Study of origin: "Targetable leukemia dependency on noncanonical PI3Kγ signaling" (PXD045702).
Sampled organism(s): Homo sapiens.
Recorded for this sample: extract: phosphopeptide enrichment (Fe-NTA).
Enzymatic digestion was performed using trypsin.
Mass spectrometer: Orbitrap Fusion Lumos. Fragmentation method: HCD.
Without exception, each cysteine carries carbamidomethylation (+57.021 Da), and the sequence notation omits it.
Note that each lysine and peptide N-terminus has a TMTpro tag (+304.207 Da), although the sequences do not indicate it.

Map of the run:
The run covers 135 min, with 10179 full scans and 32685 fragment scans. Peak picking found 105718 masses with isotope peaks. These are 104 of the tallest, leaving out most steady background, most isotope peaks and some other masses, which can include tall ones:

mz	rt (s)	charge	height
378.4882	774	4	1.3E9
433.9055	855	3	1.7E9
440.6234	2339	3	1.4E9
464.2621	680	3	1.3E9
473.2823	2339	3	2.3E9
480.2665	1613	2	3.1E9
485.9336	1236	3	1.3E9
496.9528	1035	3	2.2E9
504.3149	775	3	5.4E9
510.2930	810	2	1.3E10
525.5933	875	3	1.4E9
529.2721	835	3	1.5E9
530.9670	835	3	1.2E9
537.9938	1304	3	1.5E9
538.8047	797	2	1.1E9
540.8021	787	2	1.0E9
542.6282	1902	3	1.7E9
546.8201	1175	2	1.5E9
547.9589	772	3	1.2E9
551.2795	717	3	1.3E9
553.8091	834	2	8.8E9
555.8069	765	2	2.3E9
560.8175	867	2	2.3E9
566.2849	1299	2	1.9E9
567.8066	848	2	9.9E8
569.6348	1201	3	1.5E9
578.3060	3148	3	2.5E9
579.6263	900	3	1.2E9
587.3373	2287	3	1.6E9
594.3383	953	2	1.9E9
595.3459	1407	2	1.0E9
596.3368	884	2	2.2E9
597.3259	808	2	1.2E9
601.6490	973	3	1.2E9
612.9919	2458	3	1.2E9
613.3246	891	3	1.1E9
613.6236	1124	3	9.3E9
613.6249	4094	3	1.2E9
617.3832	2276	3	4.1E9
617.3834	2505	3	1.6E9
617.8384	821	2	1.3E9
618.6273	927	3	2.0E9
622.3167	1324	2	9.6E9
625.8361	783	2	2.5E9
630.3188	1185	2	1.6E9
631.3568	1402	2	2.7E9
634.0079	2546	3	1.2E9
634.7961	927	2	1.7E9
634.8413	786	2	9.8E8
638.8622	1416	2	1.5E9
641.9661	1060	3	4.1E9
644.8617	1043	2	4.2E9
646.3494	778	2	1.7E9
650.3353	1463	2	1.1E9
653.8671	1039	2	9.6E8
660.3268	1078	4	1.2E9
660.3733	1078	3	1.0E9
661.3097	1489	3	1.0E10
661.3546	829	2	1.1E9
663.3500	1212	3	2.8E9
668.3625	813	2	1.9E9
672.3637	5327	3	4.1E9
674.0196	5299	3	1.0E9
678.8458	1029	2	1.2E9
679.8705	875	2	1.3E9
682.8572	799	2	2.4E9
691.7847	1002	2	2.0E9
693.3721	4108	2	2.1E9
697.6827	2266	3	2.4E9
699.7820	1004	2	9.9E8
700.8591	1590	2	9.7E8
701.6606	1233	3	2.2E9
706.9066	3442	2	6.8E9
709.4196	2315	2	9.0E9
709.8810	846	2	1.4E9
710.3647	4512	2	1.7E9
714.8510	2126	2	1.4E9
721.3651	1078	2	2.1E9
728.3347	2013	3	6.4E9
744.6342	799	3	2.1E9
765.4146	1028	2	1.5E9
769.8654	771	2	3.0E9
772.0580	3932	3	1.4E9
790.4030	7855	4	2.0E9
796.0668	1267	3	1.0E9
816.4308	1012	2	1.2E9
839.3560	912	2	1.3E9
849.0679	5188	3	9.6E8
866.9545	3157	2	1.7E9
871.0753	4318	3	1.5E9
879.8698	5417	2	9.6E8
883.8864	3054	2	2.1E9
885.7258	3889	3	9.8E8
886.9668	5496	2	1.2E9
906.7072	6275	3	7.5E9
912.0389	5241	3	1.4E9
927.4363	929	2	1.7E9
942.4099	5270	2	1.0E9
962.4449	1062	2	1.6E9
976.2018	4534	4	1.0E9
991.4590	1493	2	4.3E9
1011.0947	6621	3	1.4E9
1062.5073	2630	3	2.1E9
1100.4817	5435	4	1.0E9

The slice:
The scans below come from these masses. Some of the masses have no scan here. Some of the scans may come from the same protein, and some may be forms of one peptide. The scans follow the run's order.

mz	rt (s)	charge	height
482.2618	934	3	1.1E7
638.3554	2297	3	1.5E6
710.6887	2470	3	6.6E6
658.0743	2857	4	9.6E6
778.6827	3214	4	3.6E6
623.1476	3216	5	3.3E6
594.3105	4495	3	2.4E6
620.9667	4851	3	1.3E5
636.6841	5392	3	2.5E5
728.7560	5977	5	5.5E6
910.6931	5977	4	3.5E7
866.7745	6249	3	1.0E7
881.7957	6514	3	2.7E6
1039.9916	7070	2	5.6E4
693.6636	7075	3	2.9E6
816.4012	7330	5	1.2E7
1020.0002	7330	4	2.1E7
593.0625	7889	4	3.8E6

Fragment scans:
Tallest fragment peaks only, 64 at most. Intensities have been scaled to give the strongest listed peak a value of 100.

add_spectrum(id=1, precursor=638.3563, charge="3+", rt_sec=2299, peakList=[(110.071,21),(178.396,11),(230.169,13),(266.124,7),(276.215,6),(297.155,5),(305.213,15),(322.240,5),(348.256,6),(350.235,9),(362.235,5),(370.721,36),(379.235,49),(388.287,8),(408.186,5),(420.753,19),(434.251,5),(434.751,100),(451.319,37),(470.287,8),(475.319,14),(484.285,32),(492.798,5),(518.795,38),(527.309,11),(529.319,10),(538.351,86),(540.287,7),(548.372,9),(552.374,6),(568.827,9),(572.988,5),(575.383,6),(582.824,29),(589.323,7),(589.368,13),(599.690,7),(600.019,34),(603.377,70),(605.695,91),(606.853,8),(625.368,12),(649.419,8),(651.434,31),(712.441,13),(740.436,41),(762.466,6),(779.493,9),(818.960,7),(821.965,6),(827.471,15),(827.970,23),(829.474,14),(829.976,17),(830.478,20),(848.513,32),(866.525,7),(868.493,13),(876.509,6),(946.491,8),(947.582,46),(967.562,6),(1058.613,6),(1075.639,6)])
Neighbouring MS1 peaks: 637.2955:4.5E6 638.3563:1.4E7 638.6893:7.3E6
Candidate: GLQHQVS(ph)QISK
Assignment confidence: 99%
Interpreted peaks:
434.751 → b5++
605.695 → p-H3PO4+++
538.351 → y2
603.377 → b3
947.582 → y6-H3PO4
740.436 → b4
518.795 → b7-H3PO4++
451.319 → y1
370.721 → b4++
848.513 → y5-H3PO4
484.285 → b6++
651.434 → y3
582.824 → b8-H3PO4++
110.071 → Imm-H
305.213 → whole tag
475.319 → b2
868.493 → b5
712.441 → a4
779.493 → y4
606.853 → y8-H3PO4++
946.491 → y5
266.124 → internal QH
1075.639 → y7-H3PO4
762.466 → y4-NH3
575.383 → a3
967.562 → b6
362.235 → b1

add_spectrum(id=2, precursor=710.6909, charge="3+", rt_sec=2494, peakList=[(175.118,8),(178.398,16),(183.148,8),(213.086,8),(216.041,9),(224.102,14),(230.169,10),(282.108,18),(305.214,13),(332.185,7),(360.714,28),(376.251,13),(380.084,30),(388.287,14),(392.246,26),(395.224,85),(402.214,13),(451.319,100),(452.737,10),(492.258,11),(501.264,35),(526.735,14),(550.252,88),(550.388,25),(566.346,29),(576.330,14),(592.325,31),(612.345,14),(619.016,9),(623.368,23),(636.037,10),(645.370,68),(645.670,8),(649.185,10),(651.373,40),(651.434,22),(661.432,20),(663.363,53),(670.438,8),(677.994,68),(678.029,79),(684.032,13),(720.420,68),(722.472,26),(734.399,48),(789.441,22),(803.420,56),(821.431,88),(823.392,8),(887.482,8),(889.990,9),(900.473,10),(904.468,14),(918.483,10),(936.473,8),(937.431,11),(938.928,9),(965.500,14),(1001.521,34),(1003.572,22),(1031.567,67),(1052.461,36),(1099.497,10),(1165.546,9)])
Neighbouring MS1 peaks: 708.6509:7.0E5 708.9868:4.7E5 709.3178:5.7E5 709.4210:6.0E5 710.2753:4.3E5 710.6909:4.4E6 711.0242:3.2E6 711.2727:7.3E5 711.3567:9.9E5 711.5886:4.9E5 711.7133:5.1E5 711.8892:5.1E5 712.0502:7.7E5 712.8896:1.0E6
Candidate: ASEAASPLPDS(ph)PGDK
Assignment confidence: 99%
Interpreted peaks:
451.319 → y1
821.431 → b6
550.252 → y7++
395.224 → y5-H3PO4++
678.029 → p-H3PO4+++
720.420 → y4
1031.567 → b8
803.420 → b6-H2O
663.363 → b4
734.399 → b5
501.264 → y7-H3PO4++
1001.521 → y7-H3PO4
592.325 → b3
380.084 → internal PDS(ph)
566.346 → y2
360.714 → y4++
623.368 → y3
789.441 → y5-H3PO4
1003.572 → a8
904.468 → y6-H3PO4
376.251 → b1
305.214 → whole tag
918.483 → b7
452.737 → y6-H3PO4++
1099.497 → y7
649.185 → internal PDS(ph)PGD
900.473 → b7-H2O
213.086 → internal PD

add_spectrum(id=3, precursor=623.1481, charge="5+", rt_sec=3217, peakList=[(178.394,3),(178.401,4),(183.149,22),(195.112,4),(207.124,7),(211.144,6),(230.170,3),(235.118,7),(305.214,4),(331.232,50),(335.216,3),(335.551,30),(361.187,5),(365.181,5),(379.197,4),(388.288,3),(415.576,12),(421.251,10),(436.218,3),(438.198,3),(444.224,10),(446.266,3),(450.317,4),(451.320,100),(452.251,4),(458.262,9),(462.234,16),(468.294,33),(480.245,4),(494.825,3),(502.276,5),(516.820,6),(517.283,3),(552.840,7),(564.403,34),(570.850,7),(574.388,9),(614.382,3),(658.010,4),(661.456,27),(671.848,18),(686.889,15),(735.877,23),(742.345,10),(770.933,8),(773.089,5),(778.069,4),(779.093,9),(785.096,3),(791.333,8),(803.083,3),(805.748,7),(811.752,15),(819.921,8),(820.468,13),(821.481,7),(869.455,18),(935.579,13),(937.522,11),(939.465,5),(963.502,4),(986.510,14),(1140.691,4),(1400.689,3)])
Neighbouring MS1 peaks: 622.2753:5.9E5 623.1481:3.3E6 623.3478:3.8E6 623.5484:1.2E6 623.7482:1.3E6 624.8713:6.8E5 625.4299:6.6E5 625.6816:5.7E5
Candidate: EKS(ph)PPDQPAVPHPPPSTPIK
Assignment confidence: 99%
Interpreted peaks:
451.320 → y1
331.232 → y3++
564.403 → y2
468.294 → b3-H3PO4++
661.456 → y3
735.877 → b7++
183.149 → internal PI-CO
869.455 → b10++
671.848 → b6++
686.889 → b7-H3PO4++
986.510 → b12++
820.468 → b10-H3PO4++
935.579 → b3-H3PO4
937.522 → b12-H3PO4++
819.921 → b9++
770.933 → b9-H3PO4++
235.118 → internal PH
821.481 → y13++
207.124 → internal PH-CO
570.850 → y8++
211.144 → internal PI
516.820 → b4-H3PO4++
502.276 → internal PAVPH
480.245 → internal PPPST
305.214 → whole tag
379.197 → internal PPPS
658.010 → b12+++
195.112 → internal PP
1140.691 → y8
517.283 → b3++
438.198 → internal PPDQ

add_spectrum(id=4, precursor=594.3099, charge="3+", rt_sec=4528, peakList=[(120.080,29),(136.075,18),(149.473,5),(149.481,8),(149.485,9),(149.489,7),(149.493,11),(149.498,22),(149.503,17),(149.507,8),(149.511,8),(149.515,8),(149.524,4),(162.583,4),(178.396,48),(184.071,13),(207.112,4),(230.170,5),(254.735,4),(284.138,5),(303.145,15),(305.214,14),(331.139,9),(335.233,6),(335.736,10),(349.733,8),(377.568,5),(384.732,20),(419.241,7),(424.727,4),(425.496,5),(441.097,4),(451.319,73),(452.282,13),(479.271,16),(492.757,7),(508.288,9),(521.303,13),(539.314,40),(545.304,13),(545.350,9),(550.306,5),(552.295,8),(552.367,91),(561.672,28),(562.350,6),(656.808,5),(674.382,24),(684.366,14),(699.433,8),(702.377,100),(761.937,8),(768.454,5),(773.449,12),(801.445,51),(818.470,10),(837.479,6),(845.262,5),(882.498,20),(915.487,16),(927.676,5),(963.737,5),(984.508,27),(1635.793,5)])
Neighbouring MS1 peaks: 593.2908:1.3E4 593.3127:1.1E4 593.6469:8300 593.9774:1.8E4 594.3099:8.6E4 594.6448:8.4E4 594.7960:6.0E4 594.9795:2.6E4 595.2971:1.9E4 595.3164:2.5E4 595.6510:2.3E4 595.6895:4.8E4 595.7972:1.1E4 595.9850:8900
Candidate: FSYVNS(ph)FTK
Assignment confidence: 99%
Interpreted peaks:
702.377 → b3
552.367 → y2
451.319 → y1
801.445 → b4
539.314 → b2
120.080 → Imm-F
984.508 → b6-H3PO4
674.382 → a3
384.732 → y4-H3PO4++
882.498 → y5-H3PO4
136.075 → Imm-Y
915.487 → b5
305.214 → whole tag
684.366 → b3-H2O
521.303 → b2-H2O
452.282 → b1
773.449 → a4
699.433 → y3
768.454 → y4-H3PO4
656.808 → y8-NH3++

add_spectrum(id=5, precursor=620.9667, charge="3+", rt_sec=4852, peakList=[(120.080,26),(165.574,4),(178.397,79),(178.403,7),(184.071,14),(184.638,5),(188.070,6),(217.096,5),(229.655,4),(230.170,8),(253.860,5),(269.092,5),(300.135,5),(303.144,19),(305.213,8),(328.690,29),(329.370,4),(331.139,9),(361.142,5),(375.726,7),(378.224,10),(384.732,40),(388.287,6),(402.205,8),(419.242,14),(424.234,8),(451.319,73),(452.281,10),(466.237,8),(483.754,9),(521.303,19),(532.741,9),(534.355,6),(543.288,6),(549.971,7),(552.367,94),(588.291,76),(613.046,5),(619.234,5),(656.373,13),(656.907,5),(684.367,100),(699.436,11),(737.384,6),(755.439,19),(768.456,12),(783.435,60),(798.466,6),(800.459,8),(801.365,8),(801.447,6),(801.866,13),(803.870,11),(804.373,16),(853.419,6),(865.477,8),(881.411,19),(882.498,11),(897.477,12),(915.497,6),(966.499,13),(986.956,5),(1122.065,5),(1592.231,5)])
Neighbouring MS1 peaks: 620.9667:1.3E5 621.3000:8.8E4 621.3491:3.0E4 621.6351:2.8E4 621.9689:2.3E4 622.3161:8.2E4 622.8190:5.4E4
Relative to scan 4, the neutral mass is about 79.97 Da heavier. Recurring here: that scan's b1, y1, y2 and y3. Moved by the same mass: scan 4's b4 to 881.411.
Candidate: FS(ph)YVNS(ph)FTK
Assignment confidence: 99%
Interpreted peaks:
684.367 → b3-H3PO4
552.367 → y2
451.319 → y1
783.435 → b4-H3PO4
384.732 → y4-H3PO4++
120.080 → Imm-F
881.411 → b4
521.303 → b2-H3PO4
897.477 → b5-H3PO4
768.456 → y4-H3PO4
699.436 → y3
882.498 → y5-H3PO4
452.281 → b1
305.213 → whole tag
853.419 → a4
534.355 → y2-H2O

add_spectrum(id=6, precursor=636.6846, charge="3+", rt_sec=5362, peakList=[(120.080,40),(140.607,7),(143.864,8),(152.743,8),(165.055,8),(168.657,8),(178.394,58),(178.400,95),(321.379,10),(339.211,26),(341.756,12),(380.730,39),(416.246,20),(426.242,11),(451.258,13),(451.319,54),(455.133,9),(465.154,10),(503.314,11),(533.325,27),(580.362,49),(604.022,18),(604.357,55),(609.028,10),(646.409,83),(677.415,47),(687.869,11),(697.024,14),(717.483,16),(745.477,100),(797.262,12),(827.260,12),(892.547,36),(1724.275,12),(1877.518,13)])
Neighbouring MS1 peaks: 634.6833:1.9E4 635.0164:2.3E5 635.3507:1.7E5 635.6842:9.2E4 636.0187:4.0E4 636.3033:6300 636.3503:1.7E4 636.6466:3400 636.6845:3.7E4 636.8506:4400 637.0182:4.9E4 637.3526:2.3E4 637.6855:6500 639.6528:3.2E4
Candidate: VELVFSAT(ph)PEK
Assignment confidence: 98%
Interpreted peaks:
745.477 → b4
646.409 → b3
451.319 → y1
580.362 → y2
677.415 → y3
120.080 → Imm-F
380.730 → y4-H3PO4++
892.547 → b5
533.325 → b2
339.211 → y3++
416.246 → y5-H3PO4++
604.022 → p-H3PO4+++
717.483 → a4

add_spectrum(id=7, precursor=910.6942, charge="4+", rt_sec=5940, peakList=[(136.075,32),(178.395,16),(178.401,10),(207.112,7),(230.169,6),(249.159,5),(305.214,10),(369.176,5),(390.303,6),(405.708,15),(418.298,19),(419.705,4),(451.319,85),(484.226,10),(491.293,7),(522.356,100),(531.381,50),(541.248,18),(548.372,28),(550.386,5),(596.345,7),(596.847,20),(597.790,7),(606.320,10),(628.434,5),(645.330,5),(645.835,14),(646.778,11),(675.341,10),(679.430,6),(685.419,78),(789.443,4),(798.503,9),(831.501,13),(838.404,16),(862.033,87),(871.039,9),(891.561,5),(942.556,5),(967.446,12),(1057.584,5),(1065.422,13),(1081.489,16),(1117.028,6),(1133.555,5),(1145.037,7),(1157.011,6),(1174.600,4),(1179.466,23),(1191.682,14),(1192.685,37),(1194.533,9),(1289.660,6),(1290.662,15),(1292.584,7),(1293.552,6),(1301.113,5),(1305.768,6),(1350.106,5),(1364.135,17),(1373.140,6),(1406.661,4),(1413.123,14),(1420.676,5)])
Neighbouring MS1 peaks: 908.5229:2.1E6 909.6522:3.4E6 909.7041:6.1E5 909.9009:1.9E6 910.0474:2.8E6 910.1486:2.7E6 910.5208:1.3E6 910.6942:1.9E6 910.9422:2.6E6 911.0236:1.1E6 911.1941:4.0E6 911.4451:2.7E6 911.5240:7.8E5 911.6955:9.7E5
Candidate: WDS(ph)YENLSADGEVLHTQGPVDGSLYAK
Assignment confidence: 99%
Interpreted peaks:
522.356 → y2
451.319 → y1
685.419 → y3
136.075 → Imm-Y
1179.466 → b6
1081.489 → b6-H3PO4
838.404 → b4-H3PO4
1413.123 → b23-NH3++
1065.422 → b5
967.446 → b5-H3PO4
606.320 → b2
305.214 → whole tag
675.341 → b3-H3PO4
798.503 → y4
491.293 → b1
1145.037 → b18-H3PO4++
1157.011 → b17-NH3++
942.556 → y6
1057.584 → y7
369.176 → internal GPVD
1174.600 → y20++

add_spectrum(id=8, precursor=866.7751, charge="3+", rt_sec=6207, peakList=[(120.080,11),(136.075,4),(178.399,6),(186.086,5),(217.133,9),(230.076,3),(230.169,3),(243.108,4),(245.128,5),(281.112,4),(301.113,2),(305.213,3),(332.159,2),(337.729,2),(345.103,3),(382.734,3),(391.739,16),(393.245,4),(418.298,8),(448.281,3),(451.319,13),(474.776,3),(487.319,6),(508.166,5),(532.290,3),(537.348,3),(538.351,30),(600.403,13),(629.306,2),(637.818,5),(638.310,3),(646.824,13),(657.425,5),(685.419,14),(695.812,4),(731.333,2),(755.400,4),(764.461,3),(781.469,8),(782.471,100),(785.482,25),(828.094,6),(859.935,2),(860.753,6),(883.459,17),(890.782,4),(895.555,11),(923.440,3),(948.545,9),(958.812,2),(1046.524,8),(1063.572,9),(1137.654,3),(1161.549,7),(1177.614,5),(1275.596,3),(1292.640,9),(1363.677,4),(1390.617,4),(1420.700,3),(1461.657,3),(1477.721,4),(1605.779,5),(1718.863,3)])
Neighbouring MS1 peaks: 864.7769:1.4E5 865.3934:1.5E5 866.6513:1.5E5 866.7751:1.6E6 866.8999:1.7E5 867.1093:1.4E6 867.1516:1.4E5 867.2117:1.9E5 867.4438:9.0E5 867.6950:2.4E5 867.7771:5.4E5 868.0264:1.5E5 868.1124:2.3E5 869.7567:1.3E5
Candidate: LS(ph)LGQYDNDAGGQLPFSK
Assignment confidence: 99%
Interpreted peaks:
782.471 → y4
538.351 → y2
785.482 → b5-H3PO4
883.459 → b5
391.739 → y4++
685.419 → y3
600.403 → b3-H3PO4
451.319 → y1
120.080 → Imm-F
895.555 → y5
948.545 → b6-H3PO4
1292.640 → b9-H3PO4
1063.572 → b7-H3PO4
217.133 → internal PF-CO
1046.524 → b6
418.298 → b1
1161.549 → b7
487.319 → b2-H3PO4
1605.779 → b13-H3PO4
657.425 → b4-H3PO4
508.166 → internal YDND
1177.614 → b8-H3PO4
245.128 → internal PF
186.086 → internal GQ
1390.617 → b9
1363.677 → b10-H3PO4
243.108 → internal GGQ
136.075 → Imm-Y
755.400 → b4
1477.721 → b12-H3PO4
1137.654 → y8
1718.863 → b14-H3PO4
764.461 → y4-H2O
1275.596 → b8
448.281 → y5++
382.734 → y4-H2O++
1461.657 → b10
305.213 → whole tag
230.076 → internal DN
345.103 → internal DND
1420.700 → b11-H3PO4
301.113 → internal NDA
332.159 → internal PFS

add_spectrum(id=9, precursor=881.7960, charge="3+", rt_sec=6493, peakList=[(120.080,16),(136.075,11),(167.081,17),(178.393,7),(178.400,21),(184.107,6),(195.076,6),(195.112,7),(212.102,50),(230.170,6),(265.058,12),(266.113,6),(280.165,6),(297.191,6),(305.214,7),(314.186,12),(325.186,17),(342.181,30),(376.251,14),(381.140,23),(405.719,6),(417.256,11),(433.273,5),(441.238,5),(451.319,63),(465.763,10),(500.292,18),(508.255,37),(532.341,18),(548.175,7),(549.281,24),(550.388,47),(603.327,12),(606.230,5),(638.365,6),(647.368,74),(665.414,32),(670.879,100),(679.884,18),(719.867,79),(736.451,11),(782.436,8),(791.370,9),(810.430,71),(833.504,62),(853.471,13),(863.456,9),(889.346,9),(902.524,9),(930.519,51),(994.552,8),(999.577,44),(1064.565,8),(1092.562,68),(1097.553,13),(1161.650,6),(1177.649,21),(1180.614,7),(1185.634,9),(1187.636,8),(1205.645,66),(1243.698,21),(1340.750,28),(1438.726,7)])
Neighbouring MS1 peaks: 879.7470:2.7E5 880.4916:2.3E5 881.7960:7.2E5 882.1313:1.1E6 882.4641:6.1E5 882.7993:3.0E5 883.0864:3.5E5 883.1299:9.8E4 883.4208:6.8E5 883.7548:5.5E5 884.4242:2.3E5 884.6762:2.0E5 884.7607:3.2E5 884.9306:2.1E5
Candidate: AGVDYAPNLPPFPS(ph)PADVK
Assignment confidence: 99%
Interpreted peaks:
670.879 → y10-H3PO4++
719.867 → y10++
647.368 → b4
810.430 → b5
1092.562 → b8
1205.645 → b9
451.319 → y1
833.504 → y5
212.102 → internal PN
550.388 → y2
999.577 → y7-H3PO4
665.414 → y3
342.181 → internal PPF
1340.750 → y10-H3PO4
549.281 → y7++
1177.649 → a9
1243.698 → y9-H3PO4
500.292 → y7-H3PO4++
532.341 → b3
325.186 → internal PNL
120.080 → Imm-F
376.251 → b1
1097.553 → y7
265.058 → internal PS(ph)
736.451 → y4
136.075 → Imm-Y
417.256 → y5++
863.456 → b6-H2O
902.524 → y6-H3PO4
1064.565 → a8
782.436 → a5
1187.636 → b9-H2O
1438.726 → y10
195.112 → internal PP
305.214 → whole tag
548.175 → internal PS(ph)PAD
184.107 → internal PN-CO
433.273 → b2
606.230 → internal PPFPS(ph)

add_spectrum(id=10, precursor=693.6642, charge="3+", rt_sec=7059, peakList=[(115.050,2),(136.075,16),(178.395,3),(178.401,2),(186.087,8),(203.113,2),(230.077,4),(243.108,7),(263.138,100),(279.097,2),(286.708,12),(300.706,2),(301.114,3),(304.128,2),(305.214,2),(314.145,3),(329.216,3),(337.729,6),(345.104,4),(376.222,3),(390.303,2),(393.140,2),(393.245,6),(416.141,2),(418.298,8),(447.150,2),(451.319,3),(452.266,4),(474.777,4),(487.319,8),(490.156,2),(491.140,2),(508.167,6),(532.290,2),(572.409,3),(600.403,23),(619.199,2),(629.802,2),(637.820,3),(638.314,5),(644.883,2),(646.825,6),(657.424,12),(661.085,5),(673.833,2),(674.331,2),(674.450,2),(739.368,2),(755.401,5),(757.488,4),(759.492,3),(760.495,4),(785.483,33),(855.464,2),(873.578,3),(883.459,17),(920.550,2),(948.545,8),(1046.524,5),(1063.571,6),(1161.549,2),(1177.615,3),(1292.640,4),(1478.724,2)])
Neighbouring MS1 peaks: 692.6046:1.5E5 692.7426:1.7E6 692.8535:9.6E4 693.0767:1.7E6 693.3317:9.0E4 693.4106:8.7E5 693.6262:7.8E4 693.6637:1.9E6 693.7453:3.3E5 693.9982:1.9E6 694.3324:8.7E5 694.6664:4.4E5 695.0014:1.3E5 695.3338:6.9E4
Compared with scan 8, the neutral mass is about 519.33 Da lighter. Recurring here: that scan's b1, b4, b5, b6 and b7. Shifted by that mass: that scan's y4 to 263.138 (y2 here), y5 to 376.222 (y3 here).
Candidate: LS(ph)LGQYDNDAGGQLPF
Assignment confidence: 99%
Interpreted peaks:
263.138 → y2
785.483 → b5-H3PO4
600.403 → b3-H3PO4
883.459 → b5
136.075 → Imm-Y
657.424 → b4-H3PO4
487.319 → b2-H3PO4
418.298 → b1
186.087 → internal GQ
948.545 → b6-H3PO4
243.108 → internal GGQ
1063.571 → b7-H3PO4
508.167 → internal YDND
755.401 → b4
1046.524 → b6
1292.640 → b9-H3PO4
230.077 → internal DN
345.104 → internal DND
376.222 → y3
301.114 → internal NDA
314.145 → internal AGGQ
1177.615 → b8-H3PO4
1161.549 → b7
279.097 → internal YD
390.303 → a1
305.214 → whole tag
855.464 → a5
393.140 → internal YDN
416.141 → internal DNDA
115.050 → internal GG

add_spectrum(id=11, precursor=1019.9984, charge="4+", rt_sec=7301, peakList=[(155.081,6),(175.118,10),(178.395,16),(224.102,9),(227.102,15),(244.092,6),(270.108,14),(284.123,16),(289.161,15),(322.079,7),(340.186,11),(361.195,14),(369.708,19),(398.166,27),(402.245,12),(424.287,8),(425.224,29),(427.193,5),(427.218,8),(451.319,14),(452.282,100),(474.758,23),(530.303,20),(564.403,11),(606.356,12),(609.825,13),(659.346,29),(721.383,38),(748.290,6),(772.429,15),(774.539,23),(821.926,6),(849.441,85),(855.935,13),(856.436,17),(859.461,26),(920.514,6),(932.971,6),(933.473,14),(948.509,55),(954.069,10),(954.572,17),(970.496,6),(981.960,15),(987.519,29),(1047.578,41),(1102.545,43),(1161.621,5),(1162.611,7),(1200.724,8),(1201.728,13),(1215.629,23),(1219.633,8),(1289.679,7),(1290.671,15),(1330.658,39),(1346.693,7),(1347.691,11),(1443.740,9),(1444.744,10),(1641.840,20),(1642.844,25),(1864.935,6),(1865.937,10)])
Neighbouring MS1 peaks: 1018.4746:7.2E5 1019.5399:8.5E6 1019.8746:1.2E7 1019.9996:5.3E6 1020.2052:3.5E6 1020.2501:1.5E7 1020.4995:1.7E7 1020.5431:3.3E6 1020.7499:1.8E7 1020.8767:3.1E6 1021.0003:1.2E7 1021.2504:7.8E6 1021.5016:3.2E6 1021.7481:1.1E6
Candidate: FPGDQVVNGAGPELSTGPSPGS(ph)PTLDIDQSIEQLNR
Assignment confidence: 98%
Interpreted peaks:
452.282 → b1
849.441 → b5
948.509 → b6
1102.545 → y9
1047.578 → b7
1330.658 → y11
721.383 → b4
987.519 → y8
659.346 → y5
398.166 → internal PGDQ
859.461 → y7
1642.844 → y14 iso1
1215.629 → y10
1641.840 → y14
530.303 → y4
856.436 → y15-H3PO4++ iso1
284.123 → internal GPE
289.161 → y2
772.429 → y6
981.960 → y17++
227.102 → internal PE
270.108 → internal PGD
855.935 → y15-H3PO4++
402.245 → y3
606.356 → b3
1347.691 → b11 iso1
340.186 → internal PEL
1865.937 → y17-H3PO4 iso1
175.118 → y1
1444.744 → b12 iso1
1443.740 → b12
427.218 → internal PELS
424.287 → a1
1289.679 → b10
322.079 → internal PGS(ph)
1346.693 → b11
1864.935 → y17-H3PO4
970.496 → y8-NH3
155.081 → internal PG
932.971 → y17-H3PO4++
920.514 → a6
244.092 → internal DQ
1161.621 → b8

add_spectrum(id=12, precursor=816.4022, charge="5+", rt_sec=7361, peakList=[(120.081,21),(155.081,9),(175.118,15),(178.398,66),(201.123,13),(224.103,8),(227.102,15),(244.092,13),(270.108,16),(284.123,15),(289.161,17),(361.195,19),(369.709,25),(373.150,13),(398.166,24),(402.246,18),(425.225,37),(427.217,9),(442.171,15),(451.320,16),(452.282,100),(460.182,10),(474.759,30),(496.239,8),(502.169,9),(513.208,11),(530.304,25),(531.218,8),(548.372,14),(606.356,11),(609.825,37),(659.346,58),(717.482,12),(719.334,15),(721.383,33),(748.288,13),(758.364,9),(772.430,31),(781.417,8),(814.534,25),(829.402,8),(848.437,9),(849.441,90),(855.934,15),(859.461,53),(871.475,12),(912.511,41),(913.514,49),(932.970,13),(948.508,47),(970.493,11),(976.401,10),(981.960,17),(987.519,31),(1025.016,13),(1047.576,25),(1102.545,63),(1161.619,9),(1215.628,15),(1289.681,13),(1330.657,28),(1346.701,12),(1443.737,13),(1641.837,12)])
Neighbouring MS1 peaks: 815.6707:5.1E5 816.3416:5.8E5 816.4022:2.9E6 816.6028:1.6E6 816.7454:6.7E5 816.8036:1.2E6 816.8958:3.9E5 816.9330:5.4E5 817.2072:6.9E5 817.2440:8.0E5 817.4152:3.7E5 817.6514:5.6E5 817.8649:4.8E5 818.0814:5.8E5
Candidate: FPGDQVVNGAGPELSTGPSPGS(ph)PTLDIDQSIEQLNR picked at isotope +1
Assignment confidence: 98%
Interpreted peaks:
452.282 → b1
849.441 → b5
1102.545 → y9
659.346 → y5
859.461 → y7
948.508 → b6
721.383 → b4
772.430 → y6
987.519 → y8
1330.657 → y11
530.304 → y4
1047.576 → b7
398.166 → internal PGDQ
120.081 → Imm-F
402.246 → y3
289.161 → y2
981.960 → y17++
270.108 → internal PGD
855.934 → y15-H3PO4++
1215.628 → y10
284.123 → internal GPE
175.118 → y1
227.102 → internal PE
1289.681 → b10
244.092 → internal DQ
201.123 → internal LS
1025.016 → y19-H3PO4++
932.970 → y17-H3PO4++
1641.837 → y14
1346.701 → b11
606.356 → b3
970.493 → y8-NH3
155.081 → internal PG
427.217 → internal PELS
1161.619 → b8

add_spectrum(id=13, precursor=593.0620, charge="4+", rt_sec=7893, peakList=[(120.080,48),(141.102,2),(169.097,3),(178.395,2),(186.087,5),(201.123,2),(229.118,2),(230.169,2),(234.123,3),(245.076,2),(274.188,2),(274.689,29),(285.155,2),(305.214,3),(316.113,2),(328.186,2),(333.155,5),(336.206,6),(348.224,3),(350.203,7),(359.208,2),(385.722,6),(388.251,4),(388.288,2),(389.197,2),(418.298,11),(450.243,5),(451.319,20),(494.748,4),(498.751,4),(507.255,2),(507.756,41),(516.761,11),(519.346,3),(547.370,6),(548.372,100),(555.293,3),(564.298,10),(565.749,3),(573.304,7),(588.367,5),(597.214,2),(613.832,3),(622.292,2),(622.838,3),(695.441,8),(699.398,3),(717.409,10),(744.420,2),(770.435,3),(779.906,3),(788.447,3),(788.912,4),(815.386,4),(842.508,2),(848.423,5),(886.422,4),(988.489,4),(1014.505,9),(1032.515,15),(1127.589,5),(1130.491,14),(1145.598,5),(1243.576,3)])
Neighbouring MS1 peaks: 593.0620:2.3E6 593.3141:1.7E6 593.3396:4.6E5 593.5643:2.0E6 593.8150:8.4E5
Candidate: ITS(ph)EAEDLVANFFPK
Assignment confidence: 95%
Interpreted peaks:
548.372 → y2
120.080 → Imm-F
274.689 → y2++
451.319 → y1
1032.515 → b7-H3PO4
1130.491 → b7
418.298 → b1
717.409 → b4-H3PO4
695.441 → y3
186.087 → internal AN
333.155 → internal ANF
588.367 → b3-H3PO4
1145.598 → b8-H3PO4
886.422 → b5
815.386 → b4
788.447 → b5-H3PO4
305.214 → whole tag
348.224 → y3++
1243.576 → b8
519.346 → b2
316.113 → internal AED
285.155 → internal VAN
842.508 → y4
328.186 → internal DLV
245.076 → internal ED
201.123 → internal DL-CO
229.118 → internal DL

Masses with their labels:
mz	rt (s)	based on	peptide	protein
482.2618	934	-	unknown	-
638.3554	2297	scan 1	GLQHQVS(ph)QISK	CEP128
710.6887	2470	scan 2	ASEAASPLPDS(ph)PGDK	TNS3
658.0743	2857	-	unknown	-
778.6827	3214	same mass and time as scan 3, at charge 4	EKS(ph)PPDQPAVPHPPPSTPIK	ADD1
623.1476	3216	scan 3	EKS(ph)PPDQPAVPHPPPSTPIK	ADD1
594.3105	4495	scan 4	FSYVNS(ph)FTK	CEP128
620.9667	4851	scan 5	FS(ph)YVNS(ph)FTK	CEP128
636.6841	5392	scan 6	VELVFSAT(ph)PEK	TNS3
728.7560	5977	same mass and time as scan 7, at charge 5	WDS(ph)YENLSADGEVLHTQGPVDGSLYAK	TNS3
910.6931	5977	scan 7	WDS(ph)YENLSADGEVLHTQGPVDGSLYAK	TNS3
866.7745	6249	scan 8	LS(ph)LGQYDNDAGGQLPFSK	TNS3
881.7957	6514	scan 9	AGVDYAPNLPPFPS(ph)PADVK	TNS3
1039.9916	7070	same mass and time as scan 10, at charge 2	LS(ph)LGQYDNDAGGQLPF	TNS3
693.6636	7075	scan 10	LS(ph)LGQYDNDAGGQLPF	TNS3
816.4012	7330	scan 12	FPGDQVVNGAGPELSTGPSPGS(ph)PTLDIDQSIEQLNR picked at isotope +1	TNS3
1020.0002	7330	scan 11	FPGDQVVNGAGPELSTGPSPGS(ph)PTLDIDQSIEQLNR	TNS3
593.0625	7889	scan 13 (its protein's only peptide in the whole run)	ITS(ph)EAEDLVANFFPK	PSME3 (rests on one peptide)

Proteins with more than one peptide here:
- Scans 1, 4 and 5: 2 peptides of Centrosomal protein of 128 kDa (CEP128, Q6ZU80). These scans cover residues 325-335 and 1056-1064 of its 1094 residues.
- Scans 2, 6, 7, 8, 9, 10, 11 and 12: 7 peptides of Tensin-3 (TNS3, Q68CZ2). These scans cover residues 294-304, 330-356, 669-704, 775-792, 798-816 and 1144-1158 of its 1445 residues.